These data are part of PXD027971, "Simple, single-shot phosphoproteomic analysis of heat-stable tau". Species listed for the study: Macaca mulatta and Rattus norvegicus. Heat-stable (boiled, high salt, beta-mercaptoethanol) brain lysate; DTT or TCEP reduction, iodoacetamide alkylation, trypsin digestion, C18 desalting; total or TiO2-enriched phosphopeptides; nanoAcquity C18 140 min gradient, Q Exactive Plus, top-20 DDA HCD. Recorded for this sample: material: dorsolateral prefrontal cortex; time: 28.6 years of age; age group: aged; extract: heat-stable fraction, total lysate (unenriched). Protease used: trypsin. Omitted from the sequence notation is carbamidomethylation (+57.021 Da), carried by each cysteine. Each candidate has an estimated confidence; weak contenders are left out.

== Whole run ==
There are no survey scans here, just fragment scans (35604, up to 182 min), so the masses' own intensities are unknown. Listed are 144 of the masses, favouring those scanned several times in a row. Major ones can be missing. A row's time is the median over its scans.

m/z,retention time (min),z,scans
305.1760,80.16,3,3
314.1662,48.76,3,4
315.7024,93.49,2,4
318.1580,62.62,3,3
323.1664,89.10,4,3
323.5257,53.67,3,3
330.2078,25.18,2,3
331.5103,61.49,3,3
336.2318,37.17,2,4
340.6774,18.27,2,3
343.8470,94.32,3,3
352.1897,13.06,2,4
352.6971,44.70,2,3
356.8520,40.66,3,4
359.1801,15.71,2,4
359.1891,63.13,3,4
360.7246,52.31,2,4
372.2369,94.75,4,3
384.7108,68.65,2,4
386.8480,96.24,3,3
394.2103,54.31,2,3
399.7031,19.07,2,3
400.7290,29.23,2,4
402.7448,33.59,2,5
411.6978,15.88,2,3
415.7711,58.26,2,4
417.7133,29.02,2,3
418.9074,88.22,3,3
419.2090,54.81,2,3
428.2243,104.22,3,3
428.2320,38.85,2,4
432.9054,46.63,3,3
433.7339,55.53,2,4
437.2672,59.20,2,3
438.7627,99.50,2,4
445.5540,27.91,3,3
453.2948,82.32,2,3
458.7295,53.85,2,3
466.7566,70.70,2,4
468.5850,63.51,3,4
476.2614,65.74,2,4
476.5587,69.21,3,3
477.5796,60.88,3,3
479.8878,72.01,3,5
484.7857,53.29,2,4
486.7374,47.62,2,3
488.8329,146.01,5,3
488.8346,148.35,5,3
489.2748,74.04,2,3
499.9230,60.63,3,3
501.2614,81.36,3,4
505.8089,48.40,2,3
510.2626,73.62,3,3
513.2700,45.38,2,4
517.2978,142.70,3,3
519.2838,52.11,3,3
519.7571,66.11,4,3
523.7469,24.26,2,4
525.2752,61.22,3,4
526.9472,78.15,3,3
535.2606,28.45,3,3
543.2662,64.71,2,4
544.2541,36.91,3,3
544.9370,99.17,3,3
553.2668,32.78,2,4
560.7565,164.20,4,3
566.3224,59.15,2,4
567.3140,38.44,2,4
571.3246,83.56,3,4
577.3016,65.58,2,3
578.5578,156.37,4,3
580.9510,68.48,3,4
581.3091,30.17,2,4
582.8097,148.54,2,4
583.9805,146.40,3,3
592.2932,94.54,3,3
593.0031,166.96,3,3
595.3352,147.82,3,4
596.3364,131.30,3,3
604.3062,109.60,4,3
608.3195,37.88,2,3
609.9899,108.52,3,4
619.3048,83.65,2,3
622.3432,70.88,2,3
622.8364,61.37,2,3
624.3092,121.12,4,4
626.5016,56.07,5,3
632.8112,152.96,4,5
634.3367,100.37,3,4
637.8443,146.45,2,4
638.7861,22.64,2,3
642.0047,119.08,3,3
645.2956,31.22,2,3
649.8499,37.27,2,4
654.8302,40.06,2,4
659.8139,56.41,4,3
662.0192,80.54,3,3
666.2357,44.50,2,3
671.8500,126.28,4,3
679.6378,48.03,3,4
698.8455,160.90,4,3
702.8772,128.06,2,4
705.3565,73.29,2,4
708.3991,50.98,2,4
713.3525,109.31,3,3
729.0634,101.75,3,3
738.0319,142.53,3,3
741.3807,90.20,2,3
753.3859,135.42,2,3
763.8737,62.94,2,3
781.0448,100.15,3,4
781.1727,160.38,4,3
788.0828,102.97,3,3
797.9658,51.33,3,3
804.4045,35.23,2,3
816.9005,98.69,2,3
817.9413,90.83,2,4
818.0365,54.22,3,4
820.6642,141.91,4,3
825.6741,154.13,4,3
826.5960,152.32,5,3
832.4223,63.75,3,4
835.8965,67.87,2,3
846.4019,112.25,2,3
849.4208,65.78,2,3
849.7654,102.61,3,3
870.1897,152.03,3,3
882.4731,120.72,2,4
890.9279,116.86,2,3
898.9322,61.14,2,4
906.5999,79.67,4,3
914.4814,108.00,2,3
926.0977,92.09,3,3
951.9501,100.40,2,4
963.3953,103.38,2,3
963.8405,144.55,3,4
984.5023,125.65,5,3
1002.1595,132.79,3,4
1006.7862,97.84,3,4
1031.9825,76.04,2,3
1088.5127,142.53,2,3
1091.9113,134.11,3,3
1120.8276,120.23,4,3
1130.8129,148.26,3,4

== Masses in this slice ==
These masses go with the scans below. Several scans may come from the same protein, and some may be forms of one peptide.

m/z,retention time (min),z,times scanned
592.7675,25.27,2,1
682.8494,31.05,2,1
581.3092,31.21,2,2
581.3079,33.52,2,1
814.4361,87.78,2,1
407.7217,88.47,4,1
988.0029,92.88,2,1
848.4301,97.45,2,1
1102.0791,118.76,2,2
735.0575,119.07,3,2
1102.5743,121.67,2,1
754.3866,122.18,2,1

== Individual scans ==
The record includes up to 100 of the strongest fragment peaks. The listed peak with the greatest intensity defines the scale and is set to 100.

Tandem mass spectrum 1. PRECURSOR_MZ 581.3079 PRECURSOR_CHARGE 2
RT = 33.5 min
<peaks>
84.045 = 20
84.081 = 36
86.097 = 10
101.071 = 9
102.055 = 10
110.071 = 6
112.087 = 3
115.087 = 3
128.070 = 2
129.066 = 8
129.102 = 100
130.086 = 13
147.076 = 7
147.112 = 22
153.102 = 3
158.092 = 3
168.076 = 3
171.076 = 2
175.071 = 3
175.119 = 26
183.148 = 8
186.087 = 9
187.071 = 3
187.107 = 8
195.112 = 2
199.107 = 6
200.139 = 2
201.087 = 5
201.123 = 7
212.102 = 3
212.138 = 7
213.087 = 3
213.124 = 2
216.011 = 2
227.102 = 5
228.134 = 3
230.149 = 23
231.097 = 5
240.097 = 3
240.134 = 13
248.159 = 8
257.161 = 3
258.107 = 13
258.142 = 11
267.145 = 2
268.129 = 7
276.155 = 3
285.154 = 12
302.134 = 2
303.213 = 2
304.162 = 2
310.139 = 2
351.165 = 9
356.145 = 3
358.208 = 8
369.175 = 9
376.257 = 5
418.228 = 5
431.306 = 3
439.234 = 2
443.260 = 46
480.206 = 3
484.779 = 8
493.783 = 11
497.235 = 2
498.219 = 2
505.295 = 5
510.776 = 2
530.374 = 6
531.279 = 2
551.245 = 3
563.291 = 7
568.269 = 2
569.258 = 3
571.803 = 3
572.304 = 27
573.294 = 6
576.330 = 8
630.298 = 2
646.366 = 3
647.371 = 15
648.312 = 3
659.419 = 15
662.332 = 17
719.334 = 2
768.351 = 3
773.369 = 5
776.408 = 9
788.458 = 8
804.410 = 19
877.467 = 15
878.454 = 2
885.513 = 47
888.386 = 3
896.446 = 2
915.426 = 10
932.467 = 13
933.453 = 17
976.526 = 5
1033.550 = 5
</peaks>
Identified fragments: 147.11 = y1, 248.16 = y2, 376.26 = y3, 505.30 = y4, 576.33 = y5, 647.37 = y6, 776.41 = y7, 877.47 = y8, 439.23 = y8 2+, 976.53 = y9, 1033.55 = y10, 186.09 = b2, 285.15 = b3, 129.10 = y1-H2O, 130.09 = y1-NH3, 230.15 = y2-H2O, 168.08 = b2-H2O, 267.15 = b3-H2O, 268.13 = b3-NH3, 369.18 = b4-NH3, 497.24 = b5-H2O, 498.22 = b5-NH3, 568.27 = b6-H2O, 569.26 = b6-NH3, 768.35 = b8-H2O, 896.45 = b9-H2O, 101.07 = a1, 158.09 = a2, 257.16 = a3, 572.30 = parent-H2O 2+, 240.13 = int(GVT-H2O), 258.14 = int(GVT), 302.13 = int(TEA), 84.05 = immonium E-H2O, 84.08 = immonium K-NH3, 102.06 = immonium E
Plausible peptides:
1. QGVTEAAEKTK (firm)
Protein: Gamma-synuclein (EGK_19662, A0A8J8XDQ0) (or a close relative)

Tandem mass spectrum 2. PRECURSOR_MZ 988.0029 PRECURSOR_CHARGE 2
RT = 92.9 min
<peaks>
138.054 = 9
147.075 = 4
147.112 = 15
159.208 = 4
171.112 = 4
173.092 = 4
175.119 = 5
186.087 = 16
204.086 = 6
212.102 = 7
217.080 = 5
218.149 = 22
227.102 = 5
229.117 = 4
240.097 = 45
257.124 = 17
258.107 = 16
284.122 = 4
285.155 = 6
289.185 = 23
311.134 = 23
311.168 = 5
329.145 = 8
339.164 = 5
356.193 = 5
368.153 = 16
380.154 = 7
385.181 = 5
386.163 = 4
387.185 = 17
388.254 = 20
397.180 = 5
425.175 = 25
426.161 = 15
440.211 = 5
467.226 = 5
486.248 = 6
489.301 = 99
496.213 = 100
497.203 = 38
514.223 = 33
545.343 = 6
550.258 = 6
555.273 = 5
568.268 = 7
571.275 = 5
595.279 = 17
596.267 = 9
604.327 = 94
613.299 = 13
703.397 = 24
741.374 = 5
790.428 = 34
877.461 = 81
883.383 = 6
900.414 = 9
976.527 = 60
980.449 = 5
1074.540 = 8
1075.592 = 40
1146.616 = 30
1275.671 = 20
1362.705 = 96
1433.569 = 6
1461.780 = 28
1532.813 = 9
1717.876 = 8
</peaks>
Identified fragments: 147.11 = y1, 218.15 = y2, 289.19 = y3, 388.25 = y4, 489.30 = y5, 604.33 = y6, 703.40 = y7, 790.43 = y8, 877.46 = y9, 976.53 = y10, 1075.59 = y11, 1275.67 = y13, 1362.71 = y14, 1461.78 = y15, 1532.81 = y16, 1717.88 = y18, 258.11 = b2, 329.15 = b3, 514.22 = b5, 613.30 = b6, 900.41 = b9, 240.10 = b2-H2O, 311.13 = b3-H2O, 425.18 = b4-H2O, 426.16 = b4-NH3, 496.21 = b5-H2O, 497.20 = b5-NH3, 595.28 = b6-H2O, 596.27 = b6-NH3, 883.38 = b9-NH3, 171.11 = int(AV), 186.09 = int(AN), 217.08 = int(SE), 257.12 = int(ANA), 285.16 = int(NAV), 356.19 = int(ANAV), 385.18 = int(QANA), 387.19 = int(AVSE)
Plausible peptides:
1. EQANAVSEAVVSSVN(+0.98)TVAAK (firm)
Protein: Gamma-synuclein (EGK_19662, A0A8J8XDQ0)

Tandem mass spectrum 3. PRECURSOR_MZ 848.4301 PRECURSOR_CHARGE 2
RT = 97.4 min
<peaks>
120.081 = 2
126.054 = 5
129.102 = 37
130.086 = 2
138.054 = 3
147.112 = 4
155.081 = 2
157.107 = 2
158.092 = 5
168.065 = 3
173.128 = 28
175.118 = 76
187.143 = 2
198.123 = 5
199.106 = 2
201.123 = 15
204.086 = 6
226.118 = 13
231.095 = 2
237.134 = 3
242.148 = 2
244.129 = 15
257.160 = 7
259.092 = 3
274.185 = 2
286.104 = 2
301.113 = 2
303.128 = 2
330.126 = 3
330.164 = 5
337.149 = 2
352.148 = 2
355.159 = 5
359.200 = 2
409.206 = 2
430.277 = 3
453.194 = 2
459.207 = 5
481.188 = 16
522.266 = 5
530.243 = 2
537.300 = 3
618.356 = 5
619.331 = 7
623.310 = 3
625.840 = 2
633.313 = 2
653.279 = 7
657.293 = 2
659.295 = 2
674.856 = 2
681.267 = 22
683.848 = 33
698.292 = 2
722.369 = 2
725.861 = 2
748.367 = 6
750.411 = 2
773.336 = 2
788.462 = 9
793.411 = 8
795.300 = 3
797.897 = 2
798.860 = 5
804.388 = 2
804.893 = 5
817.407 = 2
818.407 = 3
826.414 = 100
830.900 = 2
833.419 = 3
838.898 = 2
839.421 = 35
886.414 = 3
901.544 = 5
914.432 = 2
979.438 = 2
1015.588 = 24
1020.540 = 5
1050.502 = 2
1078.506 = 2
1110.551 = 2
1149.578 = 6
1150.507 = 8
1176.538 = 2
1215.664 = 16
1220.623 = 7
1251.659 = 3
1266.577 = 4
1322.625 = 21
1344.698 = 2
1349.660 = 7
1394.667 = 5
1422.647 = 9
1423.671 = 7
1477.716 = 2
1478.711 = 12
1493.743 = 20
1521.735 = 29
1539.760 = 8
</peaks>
Identified fragments: 175.12 = y1, 274.19 = y2, 430.28 = y4, 618.36 = y6, 788.46 = y8, 901.54 = y9, 1015.59 = y10, 1215.66 = y12, 1344.70 = y13, 748.37 = y14 2+, 797.90 = y15 2+, 201.12 = b2, 352.15 = b3, 481.19 = b4, 681.27 = b6, 795.30 = b7, 979.44 = b9, 1078.51 = b10, 1266.58 = b12, 1422.65 = b14, 1521.74 = b15, 157.11 = y1-H2O, 158.09 = y1-NH3, 257.16 = y2-NH3, 1477.72 = y14-H2O, 1478.71 = y14-NH3, 173.13 = a2, 453.19 = a4, 1050.50 = a10, 1394.67 = a14, 1493.74 = a15, 839.42 = parent-H2O 2+, 226.12 = int(SGV-H2O), 244.13 = int(SGV), 330.13 = int(EAE)
Plausible peptides:
1. TVEEAENIAVTSGVVR + a sodium ion in place of a proton (+21.982 Da) (site open) (good)
Protein: Gamma-synuclein (EGK_19662, A0A8J8XDQ0)

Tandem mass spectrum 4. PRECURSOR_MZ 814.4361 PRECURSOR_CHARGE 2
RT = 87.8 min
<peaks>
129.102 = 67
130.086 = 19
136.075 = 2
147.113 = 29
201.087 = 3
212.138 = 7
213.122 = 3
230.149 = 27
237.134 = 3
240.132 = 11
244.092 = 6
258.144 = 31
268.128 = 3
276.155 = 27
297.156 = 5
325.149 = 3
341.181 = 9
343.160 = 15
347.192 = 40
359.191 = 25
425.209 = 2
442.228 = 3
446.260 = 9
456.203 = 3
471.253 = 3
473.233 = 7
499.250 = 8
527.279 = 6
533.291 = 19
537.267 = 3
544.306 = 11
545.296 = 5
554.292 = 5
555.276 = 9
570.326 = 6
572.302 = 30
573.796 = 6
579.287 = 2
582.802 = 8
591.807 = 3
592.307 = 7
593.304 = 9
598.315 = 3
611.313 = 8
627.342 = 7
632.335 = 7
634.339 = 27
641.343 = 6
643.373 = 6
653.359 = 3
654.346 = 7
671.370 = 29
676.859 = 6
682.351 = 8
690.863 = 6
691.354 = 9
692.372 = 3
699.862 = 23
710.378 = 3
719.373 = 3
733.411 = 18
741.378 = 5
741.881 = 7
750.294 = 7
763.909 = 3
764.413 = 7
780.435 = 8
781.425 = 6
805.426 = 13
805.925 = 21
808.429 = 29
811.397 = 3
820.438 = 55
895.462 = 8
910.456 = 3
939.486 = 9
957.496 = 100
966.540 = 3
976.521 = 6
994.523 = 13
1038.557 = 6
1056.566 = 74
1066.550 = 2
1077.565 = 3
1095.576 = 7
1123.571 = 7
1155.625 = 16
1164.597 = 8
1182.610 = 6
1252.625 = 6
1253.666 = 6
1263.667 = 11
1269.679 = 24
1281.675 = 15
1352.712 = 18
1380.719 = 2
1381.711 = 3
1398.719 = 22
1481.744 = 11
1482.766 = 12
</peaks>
Identified fragments: 147.11 = y1, 276.16 = y2, 347.19 = y3, 446.26 = y4, 533.29 = y5, 634.34 = y6, 733.41 = y7, 820.44 = y8, 957.50 = y9, 1056.57 = y10, 1155.63 = y11, 1269.68 = y12, 1398.72 = y13, 699.86 = y13 2+, 763.91 = y14 2+, 230.15 = b2, 359.19 = b3, 473.23 = b4, 572.30 = b5, 671.37 = b6, 808.43 = b7, 895.46 = b8, 994.52 = b9, 1095.58 = b10, 1182.61 = b11, 591.81 = b11 2+, 1281.68 = b12, 641.34 = b12 2+, 1352.71 = b13, 676.86 = b13 2+, 1481.74 = b14, 741.38 = b14 2+, 129.10 = y1-H2O, 130.09 = y1-NH3, 258.14 = y2-H2O, 939.49 = y9-H2O, 1038.56 = y10-H2O, 1380.72 = y13-H2O, 690.86 = y13-H2O 2+, 691.35 = y13-NH3 2+, 212.14 = b2-H2O, 213.12 = b2-NH3, 341.18 = b3-H2O, 456.20 = b4-NH3, 554.29 = b5-H2O, 555.28 = b5-NH3, 653.36 = b6-H2O, 654.35 = b6-NH3, 976.52 = b9-H2O, 1077.57 = b10-H2O, 1164.60 = b11-H2O, 582.80 = b11-H2O 2+, 1263.67 = b12-H2O, 632.34 = b12-H2O 2+, 544.31 = a5, 643.37 = a6, 780.44 = a7, 966.54 = a9, 805.43 = parent-H2O 2+, 805.93 = parent-NH3 2+, 201.09 = int(AE), 237.13 = int(VH), 244.09 = int(EN), 325.15 = int(ENV-H2O), 343.16 = int(ENV), 442.23 = int(ENVV), 471.25 = int(KENV), 741.88 = b14 2+ M+1, 1381.71 = y13-H2O M+1
Plausible peptides:
1. TKENVVHSVTSVAEK (firm)
Protein: Gamma-synuclein (EGK_19662, A0A8J8XDQ0)

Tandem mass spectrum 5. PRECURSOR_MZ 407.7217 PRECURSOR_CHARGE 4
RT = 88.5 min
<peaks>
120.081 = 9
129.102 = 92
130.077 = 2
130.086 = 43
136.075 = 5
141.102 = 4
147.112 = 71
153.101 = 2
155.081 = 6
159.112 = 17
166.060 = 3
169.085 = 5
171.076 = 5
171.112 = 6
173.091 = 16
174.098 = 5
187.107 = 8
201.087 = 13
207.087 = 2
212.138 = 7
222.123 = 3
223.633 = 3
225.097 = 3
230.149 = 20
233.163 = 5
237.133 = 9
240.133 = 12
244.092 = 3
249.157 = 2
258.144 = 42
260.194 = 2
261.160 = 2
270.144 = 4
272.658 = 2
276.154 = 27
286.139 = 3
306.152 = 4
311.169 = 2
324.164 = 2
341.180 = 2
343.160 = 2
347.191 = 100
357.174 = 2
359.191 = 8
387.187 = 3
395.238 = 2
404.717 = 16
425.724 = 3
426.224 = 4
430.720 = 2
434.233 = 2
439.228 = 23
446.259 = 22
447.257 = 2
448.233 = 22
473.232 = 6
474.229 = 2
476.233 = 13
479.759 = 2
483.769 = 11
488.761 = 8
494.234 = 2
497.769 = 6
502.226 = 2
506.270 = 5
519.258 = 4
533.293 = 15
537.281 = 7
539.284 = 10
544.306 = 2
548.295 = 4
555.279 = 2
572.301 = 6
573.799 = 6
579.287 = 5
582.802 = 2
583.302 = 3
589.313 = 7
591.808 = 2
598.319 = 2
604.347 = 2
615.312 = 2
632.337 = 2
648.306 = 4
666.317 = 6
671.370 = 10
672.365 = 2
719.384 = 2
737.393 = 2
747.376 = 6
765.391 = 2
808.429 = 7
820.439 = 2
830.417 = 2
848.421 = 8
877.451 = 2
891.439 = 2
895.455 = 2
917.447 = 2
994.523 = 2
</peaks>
Same neutral mass as scan 4, in a different charge state. Shared peaks include scan 4's b9, b11 2+, y1, y2, y3, y4, y5 and y8.
Identified fragments: 147.11 = y1, 276.15 = y2, 347.19 = y3, 174.10 = y3 2+, 446.26 = y4, 223.63 = y4 2+, 533.29 = y5, 820.44 = y8, 230.15 = b2, 359.19 = b3, 473.23 = b4, 572.30 = b5, 671.37 = b6, 808.43 = b7, 404.72 = b7 2+, 270.14 = b7 3+, 895.46 = b8, 448.23 = b8 2+, 994.52 = b9, 497.77 = b9 2+, 548.30 = b10 2+, 591.81 = b11 2+, 129.10 = y1-H2O, 130.09 = y1-NH3, 258.14 = y2-H2O, 212.14 = b2-H2O, 341.18 = b3-H2O, 555.28 = b5-NH3, 877.45 = b8-H2O, 439.23 = b8-H2O 2+, 488.76 = b9-H2O 2+, 539.28 = b10-H2O 2+, 582.80 = b11-H2O 2+, 632.34 = b12-H2O 2+, 544.31 = a5, 159.11 = int(SV-CO), 171.11 = int(VA), 173.09 = int(AE-CO), 187.11 = int(SV), 201.09 = int(AE), 207.09 = int(HS-H2O), 225.10 = int(HS), 237.13 = int(VH), 244.09 = int(EN), 306.15 = int(VHS-H2O), 324.16 = int(VHS), 343.16 = int(ENV), 387.19 = int(SVAE), 583.30 = b11-H2O 2+ M+1
Plausible peptides:
1. TKENVVHSVTSVAEK (firm)
Protein: Gamma-synuclein (EGK_19662, A0A8J8XDQ0)

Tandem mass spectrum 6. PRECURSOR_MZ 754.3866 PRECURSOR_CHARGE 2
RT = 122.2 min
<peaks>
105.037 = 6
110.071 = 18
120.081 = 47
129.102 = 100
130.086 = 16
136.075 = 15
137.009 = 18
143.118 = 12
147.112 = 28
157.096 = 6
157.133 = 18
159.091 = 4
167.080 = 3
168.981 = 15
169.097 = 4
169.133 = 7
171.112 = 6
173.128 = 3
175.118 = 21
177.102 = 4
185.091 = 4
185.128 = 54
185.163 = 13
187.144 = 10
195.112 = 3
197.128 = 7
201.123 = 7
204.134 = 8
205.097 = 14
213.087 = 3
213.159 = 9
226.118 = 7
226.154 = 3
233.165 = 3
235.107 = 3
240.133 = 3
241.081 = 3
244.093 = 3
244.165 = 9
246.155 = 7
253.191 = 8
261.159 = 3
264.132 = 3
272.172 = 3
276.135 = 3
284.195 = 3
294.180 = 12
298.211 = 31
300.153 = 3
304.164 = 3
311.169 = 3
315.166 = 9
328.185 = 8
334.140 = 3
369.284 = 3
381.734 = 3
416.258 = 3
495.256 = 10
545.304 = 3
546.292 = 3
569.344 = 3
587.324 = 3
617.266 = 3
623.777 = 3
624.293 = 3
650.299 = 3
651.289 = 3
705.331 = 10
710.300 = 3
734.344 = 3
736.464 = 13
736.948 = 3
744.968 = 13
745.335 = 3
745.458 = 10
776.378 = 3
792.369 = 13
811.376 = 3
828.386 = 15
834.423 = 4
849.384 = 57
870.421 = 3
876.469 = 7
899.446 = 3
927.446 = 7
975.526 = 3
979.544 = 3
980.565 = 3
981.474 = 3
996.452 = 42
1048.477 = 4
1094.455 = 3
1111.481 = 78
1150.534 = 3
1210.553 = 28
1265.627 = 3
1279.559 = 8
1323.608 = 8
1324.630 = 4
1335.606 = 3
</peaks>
Identified fragments: 175.12 = y1, 246.16 = y2, 416.26 = y4, 545.30 = y5, 705.33 = y6, 792.37 = y7, 849.38 = y8, 996.45 = y9, 1111.48 = y10, 1210.55 = y11, 185.13 = b2, 298.21 = b3, 1094.46 = y10-NH3, 157.13 = a2, 143.12 = int(AV-CO), 171.11 = int(AV), 177.10 = int(FG-CO), 185.16 = int(LV-CO), 205.10 = int(FG), 213.16 = int(LV), 284.20 = int(ALV), 300.15 = int(EAV), 328.19 = int(LVD), 120.08 = immonium F
Plausible peptides:
1. LALVDFGSCEAVAR (good)
Protein: Glutamyl-tRNA(Gln) amidotransferase subunit C, mitochondrial (GATC, G7N5Y7)

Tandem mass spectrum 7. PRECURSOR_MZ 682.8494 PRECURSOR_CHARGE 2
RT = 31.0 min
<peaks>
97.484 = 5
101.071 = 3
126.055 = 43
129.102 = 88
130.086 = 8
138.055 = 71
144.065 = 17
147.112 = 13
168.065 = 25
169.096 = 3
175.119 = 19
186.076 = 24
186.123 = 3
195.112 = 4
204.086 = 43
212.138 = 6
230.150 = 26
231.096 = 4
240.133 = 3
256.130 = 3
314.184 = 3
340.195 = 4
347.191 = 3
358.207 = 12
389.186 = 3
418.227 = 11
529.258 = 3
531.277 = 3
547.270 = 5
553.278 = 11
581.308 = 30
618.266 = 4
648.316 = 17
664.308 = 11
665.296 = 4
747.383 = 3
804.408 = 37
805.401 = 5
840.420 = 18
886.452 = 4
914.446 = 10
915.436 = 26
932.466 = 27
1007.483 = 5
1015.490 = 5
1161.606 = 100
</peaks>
Identified fragments: 147.11 = y1, 347.19 = y3, 418.23 = y4, 547.27 = y5, 648.32 = y6, 747.38 = y7, 804.41 = y8, 932.47 = y9, 230.15 = b2, 358.21 = b3, 886.45 = b9, 1015.49 = b10, 129.10 = y1-H2O, 130.09 = y1-NH3, 529.26 = y5-H2O, 914.45 = y9-H2O, 915.44 = y9-NH3, 212.14 = b2-H2O, 340.20 = b3-H2O, 138.06 = HexNAc fragment, 144.07 = HexNAc fragment, 168.07 = HexNAc-2H2O, 186.08 = HexNAc-H2O, 204.09 = HexNAc, 581.31 = Y0 2+, 1161.61 = Y0, 231.10 = int(TE), 101.07 = immonium Q
Plausible peptides:
1. TKQGVTEAAEK, carrying O-linked sugar of composition HexNAc1 (+203.079 Da) at an undetermined site (good)
Protein: Gamma-synuclein (EGK_19662, A0A8J8XDQ0) (or a close relative)

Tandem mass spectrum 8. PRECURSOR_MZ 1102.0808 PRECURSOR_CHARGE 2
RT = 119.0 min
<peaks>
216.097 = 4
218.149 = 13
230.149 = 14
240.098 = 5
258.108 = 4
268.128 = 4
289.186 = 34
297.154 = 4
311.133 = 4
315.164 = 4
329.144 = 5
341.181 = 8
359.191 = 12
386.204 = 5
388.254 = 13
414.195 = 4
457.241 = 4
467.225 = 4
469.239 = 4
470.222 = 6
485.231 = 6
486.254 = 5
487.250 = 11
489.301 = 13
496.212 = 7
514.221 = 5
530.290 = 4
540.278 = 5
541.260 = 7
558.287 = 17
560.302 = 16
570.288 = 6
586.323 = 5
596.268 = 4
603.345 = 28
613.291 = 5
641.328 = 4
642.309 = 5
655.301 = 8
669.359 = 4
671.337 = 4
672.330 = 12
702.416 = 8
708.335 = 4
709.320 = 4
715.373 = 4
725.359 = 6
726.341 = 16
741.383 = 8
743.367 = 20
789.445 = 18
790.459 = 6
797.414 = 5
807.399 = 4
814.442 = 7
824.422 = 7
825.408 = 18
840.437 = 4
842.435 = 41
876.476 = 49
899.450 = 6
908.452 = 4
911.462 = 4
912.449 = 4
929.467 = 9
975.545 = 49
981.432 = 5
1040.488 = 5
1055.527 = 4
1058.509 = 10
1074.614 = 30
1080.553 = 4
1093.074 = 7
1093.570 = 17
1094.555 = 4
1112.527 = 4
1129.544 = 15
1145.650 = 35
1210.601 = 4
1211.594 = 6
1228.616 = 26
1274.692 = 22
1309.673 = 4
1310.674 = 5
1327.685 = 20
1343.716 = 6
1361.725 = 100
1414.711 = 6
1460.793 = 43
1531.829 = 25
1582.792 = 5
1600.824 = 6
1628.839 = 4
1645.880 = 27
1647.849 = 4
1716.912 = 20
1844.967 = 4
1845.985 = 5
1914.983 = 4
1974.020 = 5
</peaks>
Compared with scan 2, the neutral mass is about 228.16 Da heavier. The peaks in common include scan 2's y2, y3, y4 and y5.
Identified fragments: 218.15 = y2, 289.19 = y3, 388.25 = y4, 489.30 = y5, 603.35 = y6, 702.42 = y7, 789.45 = y8, 876.48 = y9, 975.55 = y10, 1074.61 = y11, 1145.65 = y12, 1274.69 = y13, 1361.73 = y14, 1460.79 = y15, 1531.83 = y16, 1645.88 = y17, 1716.91 = y18, 1844.97 = y19, 1974.02 = y20, 230.15 = b2, 359.19 = b3, 487.25 = b4, 558.29 = b5, 672.33 = b6, 743.37 = b7, 842.44 = b8, 929.47 = b9, 1058.51 = b10, 1129.54 = b11, 1228.62 = b12, 1327.69 = b13, 1414.71 = b14, 1600.82 = b16, 908.45 = b18 2+, 1914.98 = b19, 586.32 = y6-NH3, 1343.72 = y14-H2O, 1628.84 = y17-NH3, 814.44 = y17-H2O 2+, 341.18 = b3-H2O, 469.24 = b4-H2O, 470.22 = b4-NH3, 540.28 = b5-H2O, 541.26 = b5-NH3, 655.30 = b6-NH3, 725.36 = b7-H2O, 726.34 = b7-NH3, 824.42 = b8-H2O, 825.41 = b8-NH3, 911.46 = b9-H2O, 912.45 = b9-NH3, 1112.53 = b11-NH3, 1210.60 = b12-H2O, 1211.59 = b12-NH3, 1309.67 = b13-H2O, 1582.79 = b16-H2O, 899.45 = b18-H2O 2+, 530.29 = a5, 715.37 = a7, 1093.07 = parent-H2O 2+, 1093.57 = parent-NH3 2+, 216.10 = int(NT), 240.10 = int(EQ-H2O), 258.11 = int(EQ), 297.15 = int(VNT-H2O), 311.13 = int(EQA-H2O), 315.16 = int(VNT), 329.14 = int(EQA), 386.20 = int(KEQ), 457.24 = int(KEQA), 1310.67 = b13-H2O M+1, 1845.99 = y19 M+1
Plausible peptides:
1. TKEQANAVSEAVVSSVNTVAAK (firm)
Protein: Gamma-synuclein (EGK_19662, A0A8J8XDQ0)

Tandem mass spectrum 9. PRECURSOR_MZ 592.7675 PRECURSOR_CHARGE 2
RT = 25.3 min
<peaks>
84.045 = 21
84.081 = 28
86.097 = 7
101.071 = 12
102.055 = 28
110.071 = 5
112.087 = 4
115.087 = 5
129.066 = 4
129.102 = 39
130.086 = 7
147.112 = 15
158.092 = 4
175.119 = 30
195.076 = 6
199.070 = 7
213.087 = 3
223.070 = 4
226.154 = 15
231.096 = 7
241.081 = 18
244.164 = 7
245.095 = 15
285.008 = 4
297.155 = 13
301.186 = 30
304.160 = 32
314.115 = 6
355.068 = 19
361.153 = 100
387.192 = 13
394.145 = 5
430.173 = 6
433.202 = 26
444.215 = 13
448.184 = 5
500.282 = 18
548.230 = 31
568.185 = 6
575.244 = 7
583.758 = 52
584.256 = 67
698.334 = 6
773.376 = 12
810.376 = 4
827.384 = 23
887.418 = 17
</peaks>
Identified fragments: no assignments
Plausible peptides: no reliable match

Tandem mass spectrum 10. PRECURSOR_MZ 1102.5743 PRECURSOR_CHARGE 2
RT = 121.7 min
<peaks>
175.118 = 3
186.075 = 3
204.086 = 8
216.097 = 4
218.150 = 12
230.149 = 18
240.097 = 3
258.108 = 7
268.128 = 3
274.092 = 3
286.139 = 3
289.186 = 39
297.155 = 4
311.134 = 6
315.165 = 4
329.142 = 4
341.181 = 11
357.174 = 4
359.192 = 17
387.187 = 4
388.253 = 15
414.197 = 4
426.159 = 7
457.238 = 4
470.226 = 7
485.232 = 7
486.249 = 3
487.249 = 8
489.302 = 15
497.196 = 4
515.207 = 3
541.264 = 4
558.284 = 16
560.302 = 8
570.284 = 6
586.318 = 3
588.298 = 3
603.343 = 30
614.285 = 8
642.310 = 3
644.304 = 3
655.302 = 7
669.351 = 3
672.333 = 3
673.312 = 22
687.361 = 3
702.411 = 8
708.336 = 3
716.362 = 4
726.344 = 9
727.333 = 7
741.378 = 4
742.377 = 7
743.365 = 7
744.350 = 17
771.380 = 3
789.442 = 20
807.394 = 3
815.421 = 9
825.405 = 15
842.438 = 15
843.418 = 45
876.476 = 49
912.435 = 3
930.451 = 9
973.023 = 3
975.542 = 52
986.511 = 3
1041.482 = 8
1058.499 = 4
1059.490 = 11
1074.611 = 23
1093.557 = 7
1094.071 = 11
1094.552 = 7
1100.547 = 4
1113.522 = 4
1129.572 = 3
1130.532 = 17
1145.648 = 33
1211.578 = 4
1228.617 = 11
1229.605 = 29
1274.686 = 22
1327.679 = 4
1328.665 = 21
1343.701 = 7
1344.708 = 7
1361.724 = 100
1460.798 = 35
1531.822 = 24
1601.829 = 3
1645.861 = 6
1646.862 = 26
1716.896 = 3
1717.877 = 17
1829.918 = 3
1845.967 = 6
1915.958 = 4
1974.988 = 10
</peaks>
Relative to scan 8, this peptide measures about 0.99 Da heavier. Recurring here: scan 8's y9, y10, y11, y12, y13, y14, y15 and y16. Shifted by that mass: scan 8's b6 to 673.31, b7 to 744.35, b8 to 843.42, b9 to 930.45, b10 to 1059.49.
Identified fragments: 218.15 = y2, 289.19 = y3, 388.25 = y4, 489.30 = y5, 603.34 = y6, 702.41 = y7, 789.44 = y8, 876.48 = y9, 975.54 = y10, 1074.61 = y11, 1145.65 = y12, 1274.69 = y13, 1361.72 = y14, 1460.80 = y15, 1531.82 = y16, 1646.86 = y17, 1717.88 = y18, 1974.99 = y20, 230.15 = b2, 359.19 = b3, 487.25 = b4, 558.28 = b5, 673.31 = b6, 744.35 = b7, 843.42 = b8, 930.45 = b9, 1059.49 = b10, 1130.53 = b11, 1229.61 = b12, 1328.67 = b13, 1915.96 = b19, 586.32 = y6-NH3, 1343.70 = y14-H2O, 1344.71 = y14-NH3, 815.42 = y17-NH3 2+, 341.18 = b3-H2O, 470.23 = b4-NH3, 541.26 = b5-NH3, 655.30 = b6-H2O, 726.34 = b7-H2O, 825.41 = b8-H2O, 912.44 = b9-H2O, 1041.48 = b10-H2O, 1211.58 = b12-H2O, 1093.56 = parent-H2O 2+, 216.10 = int(NT), 240.10 = int(EQ-H2O), 258.11 = int(EQ), 286.14 = int(N(+0.98)AV), 297.16 = int(VNT-H2O), 311.13 = int(EQA-H2O), 315.17 = int(VNT), 329.14 = int(EQA), 357.17 = int(AN(+0.98)AV), 387.19 = int(AVSE), 457.24 = int(KEQA)
Plausible peptides:
1. TKEQAN(+0.98)AVSEAVVSSVNTVAAK (firm)
Protein: Gamma-synuclein (EGK_19662, A0A8J8XDQ0)

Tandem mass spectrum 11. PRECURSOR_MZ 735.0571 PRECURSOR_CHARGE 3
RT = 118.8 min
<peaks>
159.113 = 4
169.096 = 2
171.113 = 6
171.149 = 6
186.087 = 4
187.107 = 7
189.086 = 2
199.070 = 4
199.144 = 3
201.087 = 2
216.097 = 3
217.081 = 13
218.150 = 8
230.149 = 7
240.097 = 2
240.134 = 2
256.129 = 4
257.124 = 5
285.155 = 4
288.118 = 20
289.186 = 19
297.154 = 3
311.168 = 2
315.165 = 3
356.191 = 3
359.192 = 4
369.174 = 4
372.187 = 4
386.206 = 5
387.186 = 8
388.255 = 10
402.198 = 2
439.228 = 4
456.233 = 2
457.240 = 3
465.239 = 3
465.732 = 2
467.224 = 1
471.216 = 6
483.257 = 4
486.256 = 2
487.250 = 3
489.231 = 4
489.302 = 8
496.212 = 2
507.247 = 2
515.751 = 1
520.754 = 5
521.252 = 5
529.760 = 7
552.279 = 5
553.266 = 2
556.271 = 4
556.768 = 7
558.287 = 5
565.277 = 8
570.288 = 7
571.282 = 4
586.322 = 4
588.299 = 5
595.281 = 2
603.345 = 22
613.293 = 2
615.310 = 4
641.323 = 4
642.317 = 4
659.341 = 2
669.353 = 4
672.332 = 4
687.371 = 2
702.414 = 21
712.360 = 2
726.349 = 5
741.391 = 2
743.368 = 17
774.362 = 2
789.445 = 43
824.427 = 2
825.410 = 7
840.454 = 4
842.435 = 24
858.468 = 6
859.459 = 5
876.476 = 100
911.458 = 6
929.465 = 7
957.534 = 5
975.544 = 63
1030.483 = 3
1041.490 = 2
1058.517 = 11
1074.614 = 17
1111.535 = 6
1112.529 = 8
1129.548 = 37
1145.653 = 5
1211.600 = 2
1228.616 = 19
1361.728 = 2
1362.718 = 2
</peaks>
Same neutral mass as scan 8, in a different charge state and at about the same time. Recurring here: that scan's y6, y7, y8, y9, y10, y11, y12 and y14.
Identified fragments: 218.15 = y2, 289.19 = y3, 388.26 = y4, 489.30 = y5, 603.35 = y6, 702.41 = y7, 789.45 = y8, 876.48 = y9, 975.54 = y10, 1074.61 = y11, 1145.65 = y12, 1361.73 = y14, 230.15 = b2, 359.19 = b3, 487.25 = b4, 558.29 = b5, 672.33 = b6, 743.37 = b7, 372.19 = b7 2+, 842.44 = b8, 929.47 = b9, 465.24 = b9 2+, 1058.52 = b10, 529.76 = b10 2+, 1129.55 = b11, 565.28 = b11 2+, 1228.62 = b12, 586.32 = y6-NH3, 858.47 = y9-H2O, 957.53 = y10-H2O, 824.43 = b8-H2O, 825.41 = b8-NH3, 911.46 = b9-H2O, 456.23 = b9-H2O 2+, 1041.49 = b10-NH3, 520.75 = b10-H2O 2+, 1111.54 = b11-H2O, 1112.53 = b11-NH3, 556.27 = b11-H2O 2+, 556.77 = b11-NH3 2+, 1211.60 = b12-NH3, 159.11 = int(VS-CO), 169.10 = int(VS-H2O), 171.11 = int(AV), 171.15 = int(VV-CO), 186.09 = int(AN), 187.11 = int(VS), 189.09 = int(SE-CO), 199.07 = int(SE-H2O), 199.14 = int(VV), 201.09 = int(EA), 216.10 = int(NT), 217.08 = int(SE), 257.12 = int(ANA), 285.16 = int(NAV), 288.12 = int(SEA), 297.15 = int(VNT-H2O), 315.17 = int(VNT), 356.19 = int(ANAV), 386.21 = int(KEQ), 387.19 = int(AVSE), 402.20 = int(SVNT), 457.24 = int(KEQA), 521.25 = b10-H2O 2+ M+1
Plausible peptides:
1. TKEQANAVSEAVVSSVNTVAAK (firm)
Protein: Gamma-synuclein (EGK_19662, A0A8J8XDQ0)

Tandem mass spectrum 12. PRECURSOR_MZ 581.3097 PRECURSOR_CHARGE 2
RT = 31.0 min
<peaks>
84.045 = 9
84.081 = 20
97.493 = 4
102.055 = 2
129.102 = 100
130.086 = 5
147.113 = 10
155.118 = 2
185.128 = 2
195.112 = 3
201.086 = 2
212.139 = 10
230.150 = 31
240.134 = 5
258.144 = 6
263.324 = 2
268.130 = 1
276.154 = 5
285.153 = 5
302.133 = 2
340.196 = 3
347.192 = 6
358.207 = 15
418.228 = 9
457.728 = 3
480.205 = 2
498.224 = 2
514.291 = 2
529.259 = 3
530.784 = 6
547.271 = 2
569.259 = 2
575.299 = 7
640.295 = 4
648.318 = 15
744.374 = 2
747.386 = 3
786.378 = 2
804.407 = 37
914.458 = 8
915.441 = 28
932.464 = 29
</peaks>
Identified fragments: 147.11 = y1, 276.15 = y2, 347.19 = y3, 418.23 = y4, 547.27 = y5, 648.32 = y6, 747.39 = y7, 804.41 = y8, 932.46 = y9, 530.78 = y10 2+, 230.15 = b2, 358.21 = b3, 129.10 = y1-H2O, 130.09 = y1-NH3, 258.14 = y2-H2O, 529.26 = y5-H2O, 914.46 = y9-H2O, 915.44 = y9-NH3, 457.73 = y9-H2O 2+, 212.14 = b2-H2O, 340.20 = b3-H2O, 201.09 = int(EA), 285.15 = int(QGV), 302.13 = int(TEA), 84.05 = immonium E-H2O, 84.08 = immonium K-NH3, 102.06 = immonium E
Plausible peptides:
1. TKQGVTEAAEK (firm)
Protein: Gamma-synuclein (EGK_19662, A0A8J8XDQ0) (or a close relative)

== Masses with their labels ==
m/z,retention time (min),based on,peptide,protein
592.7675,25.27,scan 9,not assigned,-
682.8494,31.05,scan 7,"TKQGVTEAAEK, carrying O-linked sugar of composition HexNAc1 (+203.079 Da) at an undetermined site",Gamma-synuclein (A0A8J8XDQ0) (or a close relative)
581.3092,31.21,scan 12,TKQGVTEAAEK,Gamma-synuclein (A0A8J8XDQ0) (or a close relative)
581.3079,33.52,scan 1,QGVTEAAEKTK,Gamma-synuclein (A0A8J8XDQ0) (or a close relative)
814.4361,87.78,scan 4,TKENVVHSVTSVAEK,Gamma-synuclein (A0A8J8XDQ0)
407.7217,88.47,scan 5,TKENVVHSVTSVAEK,Gamma-synuclein (A0A8J8XDQ0)
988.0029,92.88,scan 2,EQANAVSEAVVSSVN(+0.98)TVAAK,Gamma-synuclein (A0A8J8XDQ0)
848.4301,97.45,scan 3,TVEEAENIAVTSGVVR with a sodium ion in place of a proton (+21.982 Da) (unlocalised),Gamma-synuclein (A0A8J8XDQ0)
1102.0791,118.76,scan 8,TKEQANAVSEAVVSSVNTVAAK,Gamma-synuclein (A0A8J8XDQ0)
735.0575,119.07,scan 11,TKEQANAVSEAVVSSVNTVAAK,Gamma-synuclein (A0A8J8XDQ0)
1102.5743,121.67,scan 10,TKEQAN(+0.98)AVSEAVVSSVNTVAAK,Gamma-synuclein (A0A8J8XDQ0)
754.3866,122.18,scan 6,LALVDFGSCEAVAR,GATC

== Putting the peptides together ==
- Scans 1, 2, 3, 4, 5, 7, 8, 10, 11 and 12: 6 peptides of Gamma-synuclein (EGK_19662, A0A8J8XDQ0). These scans cover residues 22-34 and 44-96 of its 127 residues. 2 of the peptides could also come from a close relative.